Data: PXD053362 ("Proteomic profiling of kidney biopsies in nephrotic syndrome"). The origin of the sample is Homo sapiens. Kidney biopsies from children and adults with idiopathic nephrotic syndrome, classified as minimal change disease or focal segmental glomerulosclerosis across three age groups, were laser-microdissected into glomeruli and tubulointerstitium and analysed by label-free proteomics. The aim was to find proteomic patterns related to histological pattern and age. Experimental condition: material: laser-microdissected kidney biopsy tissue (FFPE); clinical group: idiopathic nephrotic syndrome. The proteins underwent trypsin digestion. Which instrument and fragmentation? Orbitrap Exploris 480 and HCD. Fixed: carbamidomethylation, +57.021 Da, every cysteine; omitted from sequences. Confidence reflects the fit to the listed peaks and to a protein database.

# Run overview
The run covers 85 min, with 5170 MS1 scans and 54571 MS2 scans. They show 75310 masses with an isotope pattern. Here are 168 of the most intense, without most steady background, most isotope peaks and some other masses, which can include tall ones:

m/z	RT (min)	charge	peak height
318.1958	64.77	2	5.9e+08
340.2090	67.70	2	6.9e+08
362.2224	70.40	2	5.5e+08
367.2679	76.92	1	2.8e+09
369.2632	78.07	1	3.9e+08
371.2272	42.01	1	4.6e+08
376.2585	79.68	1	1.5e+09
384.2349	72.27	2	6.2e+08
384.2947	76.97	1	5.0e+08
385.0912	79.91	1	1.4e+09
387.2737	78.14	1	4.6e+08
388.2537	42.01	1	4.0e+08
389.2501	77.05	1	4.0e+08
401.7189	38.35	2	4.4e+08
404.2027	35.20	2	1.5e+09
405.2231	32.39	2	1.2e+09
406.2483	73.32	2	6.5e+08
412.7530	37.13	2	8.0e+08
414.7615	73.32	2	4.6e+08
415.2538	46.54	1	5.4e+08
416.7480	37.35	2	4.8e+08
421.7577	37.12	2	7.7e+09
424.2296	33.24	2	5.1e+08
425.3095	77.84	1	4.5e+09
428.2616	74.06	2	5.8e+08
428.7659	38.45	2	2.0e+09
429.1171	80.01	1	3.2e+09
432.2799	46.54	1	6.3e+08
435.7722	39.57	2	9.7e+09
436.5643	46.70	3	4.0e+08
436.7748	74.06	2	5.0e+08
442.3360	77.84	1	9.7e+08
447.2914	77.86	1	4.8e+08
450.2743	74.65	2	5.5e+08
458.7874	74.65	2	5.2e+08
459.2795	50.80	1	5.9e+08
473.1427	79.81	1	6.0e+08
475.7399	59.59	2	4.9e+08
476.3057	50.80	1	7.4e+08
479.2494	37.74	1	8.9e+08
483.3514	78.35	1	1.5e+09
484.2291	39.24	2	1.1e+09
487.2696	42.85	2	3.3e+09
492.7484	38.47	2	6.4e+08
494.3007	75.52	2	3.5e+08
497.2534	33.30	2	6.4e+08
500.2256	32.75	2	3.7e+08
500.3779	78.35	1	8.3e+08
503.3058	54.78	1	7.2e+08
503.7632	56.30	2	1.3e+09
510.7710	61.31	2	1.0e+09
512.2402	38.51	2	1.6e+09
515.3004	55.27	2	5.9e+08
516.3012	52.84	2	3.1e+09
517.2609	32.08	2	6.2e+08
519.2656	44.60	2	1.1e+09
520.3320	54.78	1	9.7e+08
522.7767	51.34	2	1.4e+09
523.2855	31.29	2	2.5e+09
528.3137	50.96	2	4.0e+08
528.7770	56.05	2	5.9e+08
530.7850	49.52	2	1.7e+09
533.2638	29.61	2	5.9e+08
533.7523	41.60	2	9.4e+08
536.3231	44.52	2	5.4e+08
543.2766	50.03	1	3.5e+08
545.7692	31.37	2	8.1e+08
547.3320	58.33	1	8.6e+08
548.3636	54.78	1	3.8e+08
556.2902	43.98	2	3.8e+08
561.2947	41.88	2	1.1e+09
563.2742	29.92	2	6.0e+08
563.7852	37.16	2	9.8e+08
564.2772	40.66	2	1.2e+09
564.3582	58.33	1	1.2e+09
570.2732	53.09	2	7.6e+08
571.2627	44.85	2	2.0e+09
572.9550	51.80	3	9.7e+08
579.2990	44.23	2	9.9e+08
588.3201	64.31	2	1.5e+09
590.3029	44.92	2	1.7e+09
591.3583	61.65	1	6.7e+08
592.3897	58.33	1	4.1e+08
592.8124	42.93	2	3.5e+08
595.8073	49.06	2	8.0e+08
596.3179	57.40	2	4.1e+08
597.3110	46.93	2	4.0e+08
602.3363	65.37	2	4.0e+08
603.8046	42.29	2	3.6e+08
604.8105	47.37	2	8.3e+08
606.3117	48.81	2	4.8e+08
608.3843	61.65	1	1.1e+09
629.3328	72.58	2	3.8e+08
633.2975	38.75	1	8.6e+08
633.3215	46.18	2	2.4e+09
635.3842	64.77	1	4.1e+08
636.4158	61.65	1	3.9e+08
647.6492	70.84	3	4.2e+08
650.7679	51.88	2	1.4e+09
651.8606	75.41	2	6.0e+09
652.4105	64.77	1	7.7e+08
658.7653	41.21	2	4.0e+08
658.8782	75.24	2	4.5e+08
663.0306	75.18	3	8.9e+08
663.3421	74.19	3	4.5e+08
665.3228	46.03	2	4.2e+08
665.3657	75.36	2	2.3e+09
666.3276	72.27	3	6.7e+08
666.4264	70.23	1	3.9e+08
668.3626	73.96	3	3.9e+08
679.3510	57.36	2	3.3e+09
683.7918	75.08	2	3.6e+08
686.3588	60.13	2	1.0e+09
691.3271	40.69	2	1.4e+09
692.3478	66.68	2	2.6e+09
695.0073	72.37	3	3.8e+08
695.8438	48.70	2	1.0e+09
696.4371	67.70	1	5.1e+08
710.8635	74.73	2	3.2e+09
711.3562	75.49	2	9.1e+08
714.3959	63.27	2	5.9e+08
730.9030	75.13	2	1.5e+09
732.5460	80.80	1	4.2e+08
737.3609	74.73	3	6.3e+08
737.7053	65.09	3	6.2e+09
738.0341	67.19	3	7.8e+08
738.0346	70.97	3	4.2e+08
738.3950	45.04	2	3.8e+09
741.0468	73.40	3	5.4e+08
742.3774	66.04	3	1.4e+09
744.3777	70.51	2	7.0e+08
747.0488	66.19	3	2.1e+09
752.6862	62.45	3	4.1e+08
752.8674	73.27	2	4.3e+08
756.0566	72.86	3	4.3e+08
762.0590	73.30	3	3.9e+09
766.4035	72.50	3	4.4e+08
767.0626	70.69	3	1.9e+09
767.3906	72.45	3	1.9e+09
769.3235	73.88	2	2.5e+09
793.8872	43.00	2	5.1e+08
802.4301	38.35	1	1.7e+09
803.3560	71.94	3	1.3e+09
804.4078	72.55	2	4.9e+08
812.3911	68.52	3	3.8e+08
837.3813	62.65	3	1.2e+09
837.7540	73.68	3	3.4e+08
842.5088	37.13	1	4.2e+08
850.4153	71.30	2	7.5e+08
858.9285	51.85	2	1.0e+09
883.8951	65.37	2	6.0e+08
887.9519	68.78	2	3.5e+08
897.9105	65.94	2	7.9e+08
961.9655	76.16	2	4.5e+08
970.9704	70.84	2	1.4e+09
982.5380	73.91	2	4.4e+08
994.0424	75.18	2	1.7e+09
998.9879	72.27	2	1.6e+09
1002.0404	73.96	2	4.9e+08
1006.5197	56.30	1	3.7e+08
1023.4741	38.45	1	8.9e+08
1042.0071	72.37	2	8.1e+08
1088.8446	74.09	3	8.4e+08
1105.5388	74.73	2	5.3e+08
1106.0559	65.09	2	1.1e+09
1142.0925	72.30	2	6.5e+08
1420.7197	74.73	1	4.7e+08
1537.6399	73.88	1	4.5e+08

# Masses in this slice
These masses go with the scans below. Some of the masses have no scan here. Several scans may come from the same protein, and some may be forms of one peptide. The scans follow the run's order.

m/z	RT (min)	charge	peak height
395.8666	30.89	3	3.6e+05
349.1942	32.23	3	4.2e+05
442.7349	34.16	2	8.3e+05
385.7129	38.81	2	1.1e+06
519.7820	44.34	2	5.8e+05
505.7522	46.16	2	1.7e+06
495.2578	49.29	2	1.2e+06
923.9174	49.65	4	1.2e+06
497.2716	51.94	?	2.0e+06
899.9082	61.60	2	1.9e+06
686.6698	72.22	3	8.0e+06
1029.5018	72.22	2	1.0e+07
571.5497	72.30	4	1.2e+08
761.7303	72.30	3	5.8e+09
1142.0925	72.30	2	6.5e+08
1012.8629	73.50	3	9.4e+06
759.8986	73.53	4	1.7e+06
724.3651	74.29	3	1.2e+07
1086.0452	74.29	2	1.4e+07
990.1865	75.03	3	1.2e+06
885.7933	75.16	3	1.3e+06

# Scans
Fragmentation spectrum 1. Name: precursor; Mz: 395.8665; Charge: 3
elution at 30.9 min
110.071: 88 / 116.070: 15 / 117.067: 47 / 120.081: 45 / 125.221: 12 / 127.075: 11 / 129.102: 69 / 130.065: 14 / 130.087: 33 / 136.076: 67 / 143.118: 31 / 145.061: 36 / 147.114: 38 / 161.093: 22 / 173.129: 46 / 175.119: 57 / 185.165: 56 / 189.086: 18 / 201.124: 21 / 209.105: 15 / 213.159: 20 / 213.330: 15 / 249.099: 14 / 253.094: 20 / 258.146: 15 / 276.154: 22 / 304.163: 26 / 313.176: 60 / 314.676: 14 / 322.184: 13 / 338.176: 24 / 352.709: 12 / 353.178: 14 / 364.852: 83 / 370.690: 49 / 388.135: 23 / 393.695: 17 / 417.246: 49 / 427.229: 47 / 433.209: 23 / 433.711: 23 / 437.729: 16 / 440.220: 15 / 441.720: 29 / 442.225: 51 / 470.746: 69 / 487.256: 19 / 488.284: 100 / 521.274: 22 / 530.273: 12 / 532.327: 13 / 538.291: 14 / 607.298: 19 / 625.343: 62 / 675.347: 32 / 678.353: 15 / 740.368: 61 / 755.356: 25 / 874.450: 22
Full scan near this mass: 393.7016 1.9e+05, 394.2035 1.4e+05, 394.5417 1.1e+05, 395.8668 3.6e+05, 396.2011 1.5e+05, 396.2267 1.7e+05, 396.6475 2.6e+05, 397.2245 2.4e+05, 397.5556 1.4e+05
Fragment assignments:
ion	m/z
y(4)	488.284
Imm-H	110.071
y(8)^2	470.746
y(5)	625.343
y(6)	740.368
y(5)^2	313.176
y(1)	175.119
y(3)	417.246
y(6)^2	370.690
y(7)^2	427.229
a(2)	117.067
SL-CO internal	173.129
b(2)	145.061
b(9)^2	441.720
y(2)	304.163
ST-CO internal	161.093
y(9)^2	521.274
SL internal	201.124
DH internal	253.094
ST internal	189.086
HA internal	209.105
Possible sequences:
* GSTSLDHALER (secure)

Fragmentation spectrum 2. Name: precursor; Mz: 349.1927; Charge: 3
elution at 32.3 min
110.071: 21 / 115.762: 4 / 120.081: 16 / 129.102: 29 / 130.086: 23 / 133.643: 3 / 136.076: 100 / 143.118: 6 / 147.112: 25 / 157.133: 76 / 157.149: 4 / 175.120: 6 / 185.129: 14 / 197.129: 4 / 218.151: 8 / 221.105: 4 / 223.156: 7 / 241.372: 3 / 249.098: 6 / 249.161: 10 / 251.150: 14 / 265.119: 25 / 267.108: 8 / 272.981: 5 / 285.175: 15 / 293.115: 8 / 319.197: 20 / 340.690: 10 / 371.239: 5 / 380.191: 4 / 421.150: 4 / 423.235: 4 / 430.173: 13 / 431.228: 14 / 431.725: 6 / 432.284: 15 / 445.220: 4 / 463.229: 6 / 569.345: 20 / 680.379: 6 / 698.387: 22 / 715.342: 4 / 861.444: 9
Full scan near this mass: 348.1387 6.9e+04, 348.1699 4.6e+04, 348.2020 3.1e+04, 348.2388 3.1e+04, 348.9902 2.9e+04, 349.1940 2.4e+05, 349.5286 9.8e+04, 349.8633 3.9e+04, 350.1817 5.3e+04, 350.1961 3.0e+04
Fragment assignments:
ion	m/z
Imm-Y	136.076
a(2)	157.133
y(1)-H2O	129.102
y(1)	147.112
YE-CO internal	265.119
y(1)-NH3	130.086
y(6)	698.387
Imm-H	110.071
y(3)	319.197
y(5)	569.345
y(5)^2	285.175
y(4)	432.284
HL internal	251.150
y(7)^2	431.228
b(2)	185.129
YEH internal	430.173
y(6)-H2O^2	340.690
y(7)	861.444
EH internal	267.108
y(2)	218.151
YE internal	293.115
HL-CO internal	223.156
y(6)-H2O	680.379
EH-H2O internal	249.098
HLTA internal	423.235
EHL internal	380.191
Possible sequences:
* ALYEHLTAK (secure)

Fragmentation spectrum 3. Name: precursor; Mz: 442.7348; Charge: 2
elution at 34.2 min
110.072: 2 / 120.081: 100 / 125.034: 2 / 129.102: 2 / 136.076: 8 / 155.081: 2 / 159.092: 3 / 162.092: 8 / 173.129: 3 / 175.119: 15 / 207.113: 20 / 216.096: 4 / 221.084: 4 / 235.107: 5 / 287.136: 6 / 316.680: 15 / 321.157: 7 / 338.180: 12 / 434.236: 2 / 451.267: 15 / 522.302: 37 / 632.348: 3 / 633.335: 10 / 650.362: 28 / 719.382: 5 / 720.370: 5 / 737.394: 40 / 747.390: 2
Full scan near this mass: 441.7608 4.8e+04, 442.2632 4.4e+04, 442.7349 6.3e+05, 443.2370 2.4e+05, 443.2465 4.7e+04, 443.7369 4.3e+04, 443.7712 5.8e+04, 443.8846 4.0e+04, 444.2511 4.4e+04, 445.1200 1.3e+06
Fragment assignments:
ion	m/z
Imm-F	120.081
y(6)	737.394
y(4)	522.302
y(5)	650.362
a(2)	207.113
y(1)	175.119
y(3)	451.267
y(2)	338.180
y(5)-NH3	633.335
Imm-Y	136.076
y(2)-NH3	321.157
SQA internal	287.136
y(6)-NH3	720.370
b(2)	235.107
y(6)-H2O	719.382
SQ internal	216.096
y(3)-NH3	434.236
Possible sequences:
* FSQAIYR (secure)

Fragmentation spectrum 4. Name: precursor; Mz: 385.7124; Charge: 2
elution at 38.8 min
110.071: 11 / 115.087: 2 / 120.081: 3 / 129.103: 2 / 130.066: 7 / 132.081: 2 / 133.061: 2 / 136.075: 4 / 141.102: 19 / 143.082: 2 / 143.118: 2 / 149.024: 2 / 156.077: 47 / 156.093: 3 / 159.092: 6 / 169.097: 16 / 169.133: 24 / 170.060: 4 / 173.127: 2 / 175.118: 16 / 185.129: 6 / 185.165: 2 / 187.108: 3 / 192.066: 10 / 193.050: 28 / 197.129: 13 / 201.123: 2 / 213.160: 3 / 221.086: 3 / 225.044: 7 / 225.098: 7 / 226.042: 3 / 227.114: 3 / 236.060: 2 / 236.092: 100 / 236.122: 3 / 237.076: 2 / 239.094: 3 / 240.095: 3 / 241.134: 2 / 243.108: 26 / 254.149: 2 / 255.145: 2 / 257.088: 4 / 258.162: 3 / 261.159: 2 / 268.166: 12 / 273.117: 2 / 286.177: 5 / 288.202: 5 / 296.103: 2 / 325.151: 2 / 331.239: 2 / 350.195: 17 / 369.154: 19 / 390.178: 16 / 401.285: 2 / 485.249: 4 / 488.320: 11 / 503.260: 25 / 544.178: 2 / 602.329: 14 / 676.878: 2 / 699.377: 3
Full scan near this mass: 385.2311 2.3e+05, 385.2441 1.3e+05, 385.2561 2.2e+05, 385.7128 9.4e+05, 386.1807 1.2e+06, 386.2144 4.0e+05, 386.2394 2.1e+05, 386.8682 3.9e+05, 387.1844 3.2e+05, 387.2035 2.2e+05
Fragment assignments:
ion	m/z
y(1)	156.077
y(2)	243.108
y(4)	503.260
a(2)	141.102
y(6)^2	350.195
b(2)	169.097
y(3)	390.178
y(5)	602.329
b(3)	268.166
Imm-H	110.071
y(2)-H2O	225.098
y(4)-H2O	485.249
Imm-F	120.081
y(6)	699.377
Possible sequences:
* APVIFSH (secure)

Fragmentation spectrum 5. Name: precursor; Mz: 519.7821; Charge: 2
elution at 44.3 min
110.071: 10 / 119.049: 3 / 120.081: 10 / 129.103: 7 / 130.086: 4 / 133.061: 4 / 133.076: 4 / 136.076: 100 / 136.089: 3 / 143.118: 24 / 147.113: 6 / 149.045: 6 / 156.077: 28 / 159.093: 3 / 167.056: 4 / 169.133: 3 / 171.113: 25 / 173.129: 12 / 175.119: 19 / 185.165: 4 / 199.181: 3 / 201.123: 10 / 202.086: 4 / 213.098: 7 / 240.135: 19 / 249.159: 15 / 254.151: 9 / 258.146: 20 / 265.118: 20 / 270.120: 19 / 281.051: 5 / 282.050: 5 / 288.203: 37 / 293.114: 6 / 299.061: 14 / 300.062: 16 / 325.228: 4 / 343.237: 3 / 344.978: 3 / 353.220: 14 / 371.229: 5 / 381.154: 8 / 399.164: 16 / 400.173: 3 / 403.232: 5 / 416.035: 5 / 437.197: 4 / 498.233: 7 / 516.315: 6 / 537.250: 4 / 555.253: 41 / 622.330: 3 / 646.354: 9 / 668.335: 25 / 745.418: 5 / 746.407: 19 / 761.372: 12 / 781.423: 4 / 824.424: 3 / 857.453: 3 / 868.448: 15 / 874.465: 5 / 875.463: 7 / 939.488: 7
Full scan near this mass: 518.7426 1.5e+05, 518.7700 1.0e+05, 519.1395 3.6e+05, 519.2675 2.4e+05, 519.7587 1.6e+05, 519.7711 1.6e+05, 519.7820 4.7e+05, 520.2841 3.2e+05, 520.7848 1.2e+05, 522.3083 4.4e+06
Fragment assignments:
ion	m/z
y(6)	555.253
y(1)	156.077
b(2)	171.113
y(7)	668.335
a(2)	143.118
b(3)	258.146
y(3)	270.120
b(3)-H2O	240.135
y(4)	399.164
y(9)	868.448
b(4)-H2O	353.220
SL-CO internal	173.129
SL internal	201.123
Imm-H	110.071
y(4)-H2O	381.154
y(10)	939.488
y(5)	498.233
y(2)	213.098
b(4)	371.229
y(8)	781.423
a(4)	343.237
Possible sequences:
* VASLIGVEGGH (secure)

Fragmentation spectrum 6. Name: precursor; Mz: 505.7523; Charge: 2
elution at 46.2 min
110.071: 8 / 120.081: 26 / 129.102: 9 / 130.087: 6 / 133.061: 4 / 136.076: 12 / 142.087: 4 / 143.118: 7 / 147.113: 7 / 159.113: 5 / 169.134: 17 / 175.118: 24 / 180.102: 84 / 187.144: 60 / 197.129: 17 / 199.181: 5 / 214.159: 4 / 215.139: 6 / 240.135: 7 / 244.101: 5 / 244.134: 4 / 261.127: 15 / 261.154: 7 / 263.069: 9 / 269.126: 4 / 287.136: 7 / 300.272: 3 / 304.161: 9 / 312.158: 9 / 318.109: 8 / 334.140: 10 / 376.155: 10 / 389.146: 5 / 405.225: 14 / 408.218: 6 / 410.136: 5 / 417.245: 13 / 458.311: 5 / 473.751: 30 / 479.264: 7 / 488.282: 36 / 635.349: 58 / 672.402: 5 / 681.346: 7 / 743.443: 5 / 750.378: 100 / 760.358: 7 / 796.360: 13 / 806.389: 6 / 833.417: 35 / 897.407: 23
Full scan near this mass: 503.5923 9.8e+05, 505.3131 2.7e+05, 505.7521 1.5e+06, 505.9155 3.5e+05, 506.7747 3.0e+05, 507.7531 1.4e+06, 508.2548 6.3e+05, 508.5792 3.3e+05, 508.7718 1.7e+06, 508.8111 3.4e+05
Fragment assignments:
ion	m/z
y(6)	750.378
y(5)	635.349
y(4)	488.282
y(7)-CH4SO	833.417
precursor-CH4SO^2	473.751
Imm-F	120.081
y(1)	175.118
y(7)	897.407
b(2)-CH4SO	197.129
b(2)	261.127
y(3)	417.245
b(3)	376.155
DFA internal	334.140
M(+15.99)D internal	263.069
y(2)	304.161
y(2)-NH3	287.136
M(+15.99)DF internal	410.136
Possible sequences:
* LM(+15.99)DFAIER (secure)

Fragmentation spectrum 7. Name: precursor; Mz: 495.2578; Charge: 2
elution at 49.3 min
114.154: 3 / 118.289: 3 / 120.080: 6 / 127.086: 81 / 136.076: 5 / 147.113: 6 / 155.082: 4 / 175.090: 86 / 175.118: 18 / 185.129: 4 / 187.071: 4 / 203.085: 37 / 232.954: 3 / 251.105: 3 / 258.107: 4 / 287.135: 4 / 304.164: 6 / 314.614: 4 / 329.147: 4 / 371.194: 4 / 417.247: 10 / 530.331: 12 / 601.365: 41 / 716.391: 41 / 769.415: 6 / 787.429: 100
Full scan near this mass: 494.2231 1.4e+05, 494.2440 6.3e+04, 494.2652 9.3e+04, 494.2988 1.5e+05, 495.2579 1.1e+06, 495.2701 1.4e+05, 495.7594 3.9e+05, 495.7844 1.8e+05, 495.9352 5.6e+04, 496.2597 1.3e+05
Fragment assignments:
ion	m/z
y(7)	787.429
a(2)	175.090
y(6)	716.391
y(5)	601.365
b(2)	203.085
y(1)	175.118
y(4)	530.331
y(3)	417.247
y(2)	304.164
y(7)-H2O	769.415
ADA internal	258.107
AD internal	187.071
y(2)-NH3	287.135
ADAL internal	371.194
AL internal	185.129
Possible sequences:
* AMADALLER (secure)

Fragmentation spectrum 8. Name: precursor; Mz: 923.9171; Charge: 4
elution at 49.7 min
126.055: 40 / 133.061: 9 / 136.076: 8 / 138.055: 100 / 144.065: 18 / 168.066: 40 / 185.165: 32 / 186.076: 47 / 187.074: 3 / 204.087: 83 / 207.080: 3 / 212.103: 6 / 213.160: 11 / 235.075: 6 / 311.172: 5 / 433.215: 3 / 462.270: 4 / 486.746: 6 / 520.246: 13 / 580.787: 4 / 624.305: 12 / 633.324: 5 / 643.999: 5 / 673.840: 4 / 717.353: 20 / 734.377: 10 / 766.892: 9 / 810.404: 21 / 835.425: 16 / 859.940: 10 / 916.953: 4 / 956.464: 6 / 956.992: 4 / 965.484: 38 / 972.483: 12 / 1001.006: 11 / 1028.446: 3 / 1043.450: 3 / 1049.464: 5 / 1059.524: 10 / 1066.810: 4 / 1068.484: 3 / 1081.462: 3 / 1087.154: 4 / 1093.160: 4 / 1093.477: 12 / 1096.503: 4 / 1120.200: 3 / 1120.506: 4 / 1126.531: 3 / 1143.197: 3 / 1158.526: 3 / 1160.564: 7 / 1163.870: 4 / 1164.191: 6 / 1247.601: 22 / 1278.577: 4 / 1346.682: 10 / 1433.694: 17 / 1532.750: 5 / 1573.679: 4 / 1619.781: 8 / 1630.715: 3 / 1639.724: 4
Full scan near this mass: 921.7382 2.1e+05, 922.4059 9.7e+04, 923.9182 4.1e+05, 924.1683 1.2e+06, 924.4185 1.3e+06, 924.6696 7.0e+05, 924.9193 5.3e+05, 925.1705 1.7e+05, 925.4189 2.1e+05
Fragment assignments: no ion series assigned
Possible sequences: none found

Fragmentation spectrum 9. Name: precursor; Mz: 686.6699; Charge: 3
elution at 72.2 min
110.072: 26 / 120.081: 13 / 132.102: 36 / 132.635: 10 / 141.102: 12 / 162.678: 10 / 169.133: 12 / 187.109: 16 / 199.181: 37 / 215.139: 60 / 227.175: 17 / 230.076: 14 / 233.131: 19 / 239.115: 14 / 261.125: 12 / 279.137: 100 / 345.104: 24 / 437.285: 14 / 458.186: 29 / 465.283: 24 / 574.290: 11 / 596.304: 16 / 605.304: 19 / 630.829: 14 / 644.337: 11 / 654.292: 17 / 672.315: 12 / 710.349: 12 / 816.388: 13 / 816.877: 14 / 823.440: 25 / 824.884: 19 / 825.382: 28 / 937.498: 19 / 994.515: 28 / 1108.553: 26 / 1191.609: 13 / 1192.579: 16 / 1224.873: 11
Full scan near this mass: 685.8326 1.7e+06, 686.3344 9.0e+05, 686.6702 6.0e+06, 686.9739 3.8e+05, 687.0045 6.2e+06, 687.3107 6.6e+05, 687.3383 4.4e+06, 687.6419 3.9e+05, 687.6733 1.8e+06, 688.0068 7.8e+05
Fragment assignments:
ion	m/z
y(2)	279.137
y(2)-CH4SO	215.139
a(2)	199.181
y(1)	132.102
LDND internal	458.186
b(15)-NH3^2	825.382
b(9)	994.515
b(10)	1108.553
Imm-H	110.072
b(7)	823.440
b(4)	465.283
DND internal	345.104
b(11)^2	605.304
b(8)	937.498
b(15)-H2O^2	824.884
b(2)	227.175
b(11)-NH3	1192.579
b(11)-H2O^2	596.304
TH internal	239.115
DN internal	230.076
a(4)	437.285
Imm-F	120.081
b(13)-H2O^2	710.349
y(2)-H2O	261.125
Possible sequences:
* IITHPNFNGNTLDNDIM(+15.99)L (secure)

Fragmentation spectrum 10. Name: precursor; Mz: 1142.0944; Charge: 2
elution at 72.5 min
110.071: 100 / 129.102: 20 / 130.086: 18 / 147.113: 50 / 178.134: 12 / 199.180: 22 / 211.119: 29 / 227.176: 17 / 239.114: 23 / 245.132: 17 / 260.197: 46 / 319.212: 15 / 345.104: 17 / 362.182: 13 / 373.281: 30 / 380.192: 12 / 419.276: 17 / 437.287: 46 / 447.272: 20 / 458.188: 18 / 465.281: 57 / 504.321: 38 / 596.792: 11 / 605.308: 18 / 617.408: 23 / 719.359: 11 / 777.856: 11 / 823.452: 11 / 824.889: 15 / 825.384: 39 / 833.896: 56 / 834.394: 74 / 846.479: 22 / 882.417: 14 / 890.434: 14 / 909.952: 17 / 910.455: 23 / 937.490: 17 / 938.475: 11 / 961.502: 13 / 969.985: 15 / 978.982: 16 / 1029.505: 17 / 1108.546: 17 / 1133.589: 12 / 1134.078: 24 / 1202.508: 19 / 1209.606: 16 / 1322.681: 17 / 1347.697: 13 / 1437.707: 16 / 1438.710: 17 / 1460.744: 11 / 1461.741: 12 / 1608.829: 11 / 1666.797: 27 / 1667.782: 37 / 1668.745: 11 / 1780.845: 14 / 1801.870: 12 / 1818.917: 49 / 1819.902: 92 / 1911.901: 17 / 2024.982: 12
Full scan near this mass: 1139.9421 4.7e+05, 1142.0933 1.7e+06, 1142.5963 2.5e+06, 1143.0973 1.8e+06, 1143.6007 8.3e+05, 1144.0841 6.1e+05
Relative to scan 9, this peptide measures about 225.19 Da heavier. The peaks in common include scan 9's b(2), b(4), b(7), b(8), b(10) and b(11)^2. Shifted by that mass: that scan's y(2) to 504.321 (y(4) here).
Fragment assignments:
ion	m/z
Imm-H	110.071
b(15)^2+i	834.394
b(4)	465.281
b(15)^2	833.896
y(1)	147.113
y(16)	1818.917
a(4)	437.287
y(2)	260.197
b(15)-NH3^2	825.384
y(4)	504.321
y(3)	373.281
TH-CO internal	211.119
b(15)	1666.797
y(16)^2+i	910.455
TH internal	239.114
y(5)	617.408
a(2)	199.180
y(7)	846.479
y(1)-H2O	129.102
b(4)-H2O	447.272
y(1)-NH3	130.086
LDND internal	458.188
b(11)^2	605.308
b(10)	1108.546
y(16)^2	909.952
DND internal	345.104
b(12)	1322.681
b(13)+i	1438.710
IM internal	245.132
b(2)	227.176
b(8)	937.490
b(11)	1209.606
b(13)	1437.707
b(15)-H2O^2	824.889
y(17)-NH3^2	969.985
b(16)^2	890.434
y(8)	961.502
y(16)-NH3	1801.870
precursor-NH3^2	1133.589
y(13)+i	1461.741
b(13)^2	719.359
b(7)	823.452
b(11)-NH3^2	596.792
y(13)	1460.744
Possible sequences:
* IITHPNFNGNTLDNDIMLIK (secure)

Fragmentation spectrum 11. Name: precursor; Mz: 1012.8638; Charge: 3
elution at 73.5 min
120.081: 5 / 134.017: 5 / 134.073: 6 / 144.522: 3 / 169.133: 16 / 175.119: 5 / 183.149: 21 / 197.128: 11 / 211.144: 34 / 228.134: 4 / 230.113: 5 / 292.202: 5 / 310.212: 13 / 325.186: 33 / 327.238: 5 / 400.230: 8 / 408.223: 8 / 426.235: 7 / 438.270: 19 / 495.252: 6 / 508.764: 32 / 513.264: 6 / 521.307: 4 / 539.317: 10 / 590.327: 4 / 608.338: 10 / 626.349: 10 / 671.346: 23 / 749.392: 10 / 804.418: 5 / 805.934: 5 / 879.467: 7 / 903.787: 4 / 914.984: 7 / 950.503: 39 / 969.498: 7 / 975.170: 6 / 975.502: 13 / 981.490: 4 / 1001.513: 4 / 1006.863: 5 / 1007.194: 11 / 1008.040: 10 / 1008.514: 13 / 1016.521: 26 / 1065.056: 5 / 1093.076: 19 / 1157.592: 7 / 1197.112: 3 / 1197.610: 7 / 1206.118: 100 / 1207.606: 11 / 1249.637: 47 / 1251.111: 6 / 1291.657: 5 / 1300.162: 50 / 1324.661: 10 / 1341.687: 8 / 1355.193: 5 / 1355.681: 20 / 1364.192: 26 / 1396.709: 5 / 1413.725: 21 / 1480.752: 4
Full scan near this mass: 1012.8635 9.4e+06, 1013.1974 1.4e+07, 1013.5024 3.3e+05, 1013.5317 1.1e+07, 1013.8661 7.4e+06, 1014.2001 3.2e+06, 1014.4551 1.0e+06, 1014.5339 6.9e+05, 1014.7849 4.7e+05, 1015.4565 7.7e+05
Fragment assignments:
ion	m/z
y(24)^2	1206.118
y(26)^2	1300.162
y(25)^2	1249.637
y(19)^2	950.503
b(2)	211.144
PVQ internal	325.186
y(10)^2	508.764
y(10)	1016.521
y(27)^2	1364.192
y(13)^2	671.346
a(2)	183.149
y(28)^2	1413.725
y(27)-NH3^2	1355.681
y(22)^2	1093.076
b(4)	438.270
PV-CO internal	169.133
y(29)^3+i	975.502
b(3)	310.212
PV internal	197.128
precursor-NH3^3	1007.194
y(13)-NH3	1324.661
y(15)^2	749.392
b(6)-H2O	608.338
b(6)	626.349
b(5)	539.317
y(4)	400.230
y(13)	1341.687
y(24)-NH3^2	1197.610
PVQT internal	426.235
y(18)^2	914.984
y(23)^2	1157.592
y(17)^2	879.467
PVQTS internal	513.264
y(29)^3	975.170
QT internal	230.113
b(3)-H2O	292.202
precursor-H2O^3	1006.863
y(27)-H2O^2	1355.193
y(1)	175.119
y(16)^2	805.934
Imm-F	120.081
VQ internal	228.134
b(5)-H2O	521.307
y(15)-NH3	1480.752
y(24)-H2O^2	1197.112
Possible sequences:
* LPVQTSPEGLDAAFIGVPLDTGTSNRPGAR (secure)

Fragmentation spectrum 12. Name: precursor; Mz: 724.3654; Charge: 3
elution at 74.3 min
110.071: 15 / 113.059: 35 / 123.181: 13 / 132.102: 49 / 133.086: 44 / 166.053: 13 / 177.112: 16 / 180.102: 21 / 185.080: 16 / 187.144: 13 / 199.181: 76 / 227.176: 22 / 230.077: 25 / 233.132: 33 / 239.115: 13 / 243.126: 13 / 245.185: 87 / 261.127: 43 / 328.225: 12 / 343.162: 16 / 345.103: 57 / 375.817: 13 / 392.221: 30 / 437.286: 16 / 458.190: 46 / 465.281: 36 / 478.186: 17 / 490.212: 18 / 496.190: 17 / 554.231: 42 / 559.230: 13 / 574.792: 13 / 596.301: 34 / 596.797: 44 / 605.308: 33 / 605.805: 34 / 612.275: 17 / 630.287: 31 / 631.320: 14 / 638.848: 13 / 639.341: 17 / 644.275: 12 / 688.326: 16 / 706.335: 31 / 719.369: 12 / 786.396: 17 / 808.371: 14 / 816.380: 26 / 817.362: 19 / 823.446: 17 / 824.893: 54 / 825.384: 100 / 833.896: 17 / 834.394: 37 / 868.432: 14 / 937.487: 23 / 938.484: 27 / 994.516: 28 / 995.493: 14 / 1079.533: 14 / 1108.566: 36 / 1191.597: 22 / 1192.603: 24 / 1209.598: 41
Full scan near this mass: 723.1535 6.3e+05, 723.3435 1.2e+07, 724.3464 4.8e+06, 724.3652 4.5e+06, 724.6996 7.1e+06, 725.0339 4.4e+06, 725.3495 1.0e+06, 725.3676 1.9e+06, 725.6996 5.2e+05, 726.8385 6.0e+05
Relative to scan 9, the neutral mass is about 113.09 Da heavier. The peaks in common include that scan's b(2), b(4), b(7), b(8), b(9), b(10), b(11)^2 and y(1). Shifted by that mass: that scan's y(2) to 392.221 (y(3) here).
Fragment assignments:
ion	m/z
b(15)-NH3^2	825.384
y(2)	245.185
a(2)	199.181
DND internal	345.103
b(15)-H2O^2	824.893
y(1)	132.102
LDND internal	458.190
b(11)-NH3^2	596.797
IM(+15.99) internal	261.127
b(11)	1209.598
b(4)	465.281
b(10)	1108.566
b(11)-H2O^2	596.301
b(11)^2+i	605.805
b(11)^2	605.308
IM(+15.99)-CO internal	233.132
y(3)	392.221
b(9)	994.516
b(8)+i	938.484
DN internal	230.077
b(11)-H2O+i	1192.603
b(8)	937.487
b(11)-H2O	1191.597
b(2)	227.176
b(15)^2	833.896
b(7)	823.446
LDN internal	343.162
a(4)	437.286
Imm-H	110.071
TH internal	239.115
b(3)	328.225
b(13)^2	719.369
PNFNGN internal	644.275
Possible sequences:
* IITHPNFNGNTLDNDIM(+15.99)LI (secure)

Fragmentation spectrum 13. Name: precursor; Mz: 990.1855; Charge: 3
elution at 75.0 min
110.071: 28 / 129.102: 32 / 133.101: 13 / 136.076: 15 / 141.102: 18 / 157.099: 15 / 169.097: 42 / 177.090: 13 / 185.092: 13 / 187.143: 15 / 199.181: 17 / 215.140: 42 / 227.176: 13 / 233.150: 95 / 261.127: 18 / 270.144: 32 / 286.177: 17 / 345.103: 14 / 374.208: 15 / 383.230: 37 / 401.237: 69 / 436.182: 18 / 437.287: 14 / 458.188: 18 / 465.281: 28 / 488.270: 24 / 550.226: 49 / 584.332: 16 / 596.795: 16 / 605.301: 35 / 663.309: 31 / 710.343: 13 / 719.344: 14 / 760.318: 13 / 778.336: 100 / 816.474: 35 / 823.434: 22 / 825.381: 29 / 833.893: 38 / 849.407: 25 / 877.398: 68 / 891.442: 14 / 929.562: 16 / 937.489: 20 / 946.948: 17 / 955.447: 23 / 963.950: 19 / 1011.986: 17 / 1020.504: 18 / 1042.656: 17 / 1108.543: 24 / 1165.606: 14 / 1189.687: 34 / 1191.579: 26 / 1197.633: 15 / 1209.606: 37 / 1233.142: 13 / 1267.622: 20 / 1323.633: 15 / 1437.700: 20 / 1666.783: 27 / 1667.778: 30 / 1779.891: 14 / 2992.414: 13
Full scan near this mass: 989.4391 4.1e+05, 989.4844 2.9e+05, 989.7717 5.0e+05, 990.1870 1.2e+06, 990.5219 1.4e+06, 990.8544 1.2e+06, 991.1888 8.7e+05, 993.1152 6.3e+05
Relative to scan 12, this peptide measures about 797.46 Da heavier. Recurring here: scan 12's b(2), b(4), b(7), b(8), b(10), b(11), b(11)^2 and b(15)^2. Moved by the same mass: that scan's y(1) to 929.562 (y(9) here), y(2) to 1042.656 (y(10) here), y(3) to 1189.687 (y(11) here).
Fragment assignments:
ion	m/z
y(2)	233.150
y(4)	401.237
y(2)-H2O	215.140
PA internal	169.097
b(15)^2	833.893
b(11)	1209.606
y(4)-H2O	383.230
b(11)^2	605.301
y(8)	816.474
y(11)	1189.687
PAT internal	270.144
b(15)+i	1667.778
b(15)-NH3^2	825.381
b(4)	465.281
Imm-H	110.071
b(15)	1666.783
b(11)-H2O	1191.579
b(10)	1108.543
y(5)	488.270
b(17)-NH3^2	955.447
b(7)	823.434
b(13)	1437.700
b(8)	937.489
b(17)^2	963.950
LDND internal	458.188
PA-CO internal	141.102
b(18)^2	1020.504
IM(+15.99) internal	261.127
a(2)	199.181
y(3)-H2O	286.177
b(18)-NH3^2	1011.986
y(10)	1042.656
y(9)	929.562
b(11)-NH3^2	596.795
b(21)^2	1197.633
IM(+15.99)L internal	374.208
SP-CO internal	157.099
b(16)	1779.891
a(4)	437.287
DND internal	345.103
SP internal	185.092
b(2)	227.176
b(13)-H2O^2	710.343
Possible sequences:
* IITHPNFNGNTLDNDIM(+15.99)LIKLSSPATL (secure)

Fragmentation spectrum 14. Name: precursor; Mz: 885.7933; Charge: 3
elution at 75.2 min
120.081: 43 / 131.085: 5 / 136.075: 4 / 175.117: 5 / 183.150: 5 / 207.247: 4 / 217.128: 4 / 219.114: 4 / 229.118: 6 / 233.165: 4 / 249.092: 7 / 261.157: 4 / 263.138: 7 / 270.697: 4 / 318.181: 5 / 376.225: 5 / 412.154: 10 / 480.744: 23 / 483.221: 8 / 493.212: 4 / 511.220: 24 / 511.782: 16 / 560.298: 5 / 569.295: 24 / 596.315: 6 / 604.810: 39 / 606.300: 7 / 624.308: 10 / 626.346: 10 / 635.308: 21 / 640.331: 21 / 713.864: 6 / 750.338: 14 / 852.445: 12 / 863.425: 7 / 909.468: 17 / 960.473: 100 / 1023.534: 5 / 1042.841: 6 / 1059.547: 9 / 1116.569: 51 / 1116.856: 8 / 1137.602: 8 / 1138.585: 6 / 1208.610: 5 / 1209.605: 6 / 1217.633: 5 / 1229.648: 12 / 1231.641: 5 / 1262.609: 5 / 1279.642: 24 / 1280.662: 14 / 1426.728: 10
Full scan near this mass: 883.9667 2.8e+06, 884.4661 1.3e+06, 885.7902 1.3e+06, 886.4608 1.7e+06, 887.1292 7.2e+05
Relative to scan 11, the neutral mass is about 381.21 Da lighter. The peaks in common include that scan's b(6) and y(1). Shifted by that mass, divided by the ion's charge: that scan's y(10) to 635.308 (y(6) here), y(13) to 960.473 (y(9) here), y(13)^2 to 480.744 (y(9)^2 here).
Fragment assignments:
ion	m/z
y(9)	960.473
y(11)	1116.569
Imm-F	120.081
b(13)	1279.642
y(9)^2	480.744
y(6)	635.308
b(9)	909.468
y(7)	750.338
b(8)	852.445
y(12)	1229.648
b(14)	1426.728
b(6)	626.346
y(10)	1059.547
y(8)	863.425
b(12)+i	1209.605
LD internal	229.118
b(12)	1208.610
y(1)	175.117
b(13)-NH3	1262.609
FIG internal	318.181
a(2)	183.150
FI internal	261.157
AF internal	219.114
FI-CO internal	233.165
Possible sequences:
* LPVQTSPEGLDAAFIGVPLDTGTSNR (probable)

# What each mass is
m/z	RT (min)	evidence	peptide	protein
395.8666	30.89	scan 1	GSTSLDHALER	CDH16
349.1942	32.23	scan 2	ALYEHLTAK	LRPPRC
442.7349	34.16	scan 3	FSQAIYR	CDH16
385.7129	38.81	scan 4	APVIFSH	DPEP1 (or a close relative)
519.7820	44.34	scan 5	VASLIGVEGGH	DPEP1
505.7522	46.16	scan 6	LM(+15.99)DFAIER	CDH16
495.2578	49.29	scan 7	AMADALLER	SHMT2
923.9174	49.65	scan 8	not assigned	-
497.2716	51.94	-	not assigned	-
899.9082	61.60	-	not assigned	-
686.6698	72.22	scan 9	IITHPNFNGNTLDNDIM(+15.99)L	Trypsin (P00761) of Sus scrofa, a contaminant
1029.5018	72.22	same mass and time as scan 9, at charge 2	IITHPNFNGNTLDNDIM(+15.99)L	Trypsin (P00761) of Sus scrofa, a contaminant
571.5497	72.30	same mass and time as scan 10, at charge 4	IITHPNFNGNTLDNDIMLIK	Trypsin (P00761) of Sus scrofa, a contaminant
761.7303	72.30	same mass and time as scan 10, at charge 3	IITHPNFNGNTLDNDIMLIK	Trypsin (P00761) of Sus scrofa, a contaminant
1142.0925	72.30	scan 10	IITHPNFNGNTLDNDIMLIK	Trypsin (P00761) of Sus scrofa, a contaminant
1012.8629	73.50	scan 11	LPVQTSPEGLDAAFIGVPLDTGTSNRPGAR	AGMAT
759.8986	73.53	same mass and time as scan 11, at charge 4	LPVQTSPEGLDAAFIGVPLDTGTSNRPGAR	AGMAT
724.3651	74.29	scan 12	IITHPNFNGNTLDNDIM(+15.99)LI	Trypsin (P00761) of Sus scrofa, a contaminant
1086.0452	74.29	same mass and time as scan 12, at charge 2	IITHPNFNGNTLDNDIM(+15.99)LI	Trypsin (P00761) of Sus scrofa, a contaminant
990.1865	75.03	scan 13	IITHPNFNGNTLDNDIM(+15.99)LIKLSSPATL	Trypsin (P00761) of Sus scrofa, a contaminant
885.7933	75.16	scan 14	LPVQTSPEGLDAAFIGVPLDTGTSNR	AGMAT

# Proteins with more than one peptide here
- Scans 1, 3 and 6: 3 peptides of Cadherin-16 (CDH16, O75309). These scans cover residues 126-132, 195-205 and 485-492 of its 829 residues.
- Scans 4 and 5: 2 peptides of Dipeptidase 1 (DPEP1, P16444). These scans cover residues 134-144 and 229-235 of its 411 residues. 1 of the peptides could also come from a close relative.
- Scans 9, 10, 12 and 13: 4 peptides of Trypsin (P00761, Sus scrofa), a common contaminant. These scans cover residues 78-104 of its 231 residues.
- Scans 11 and 14: 2 peptides of Guanidino acid hydrolase, mitochondrial (AGMAT, Q9BSE5). These scans cover residues 62-91 of its 352 residues.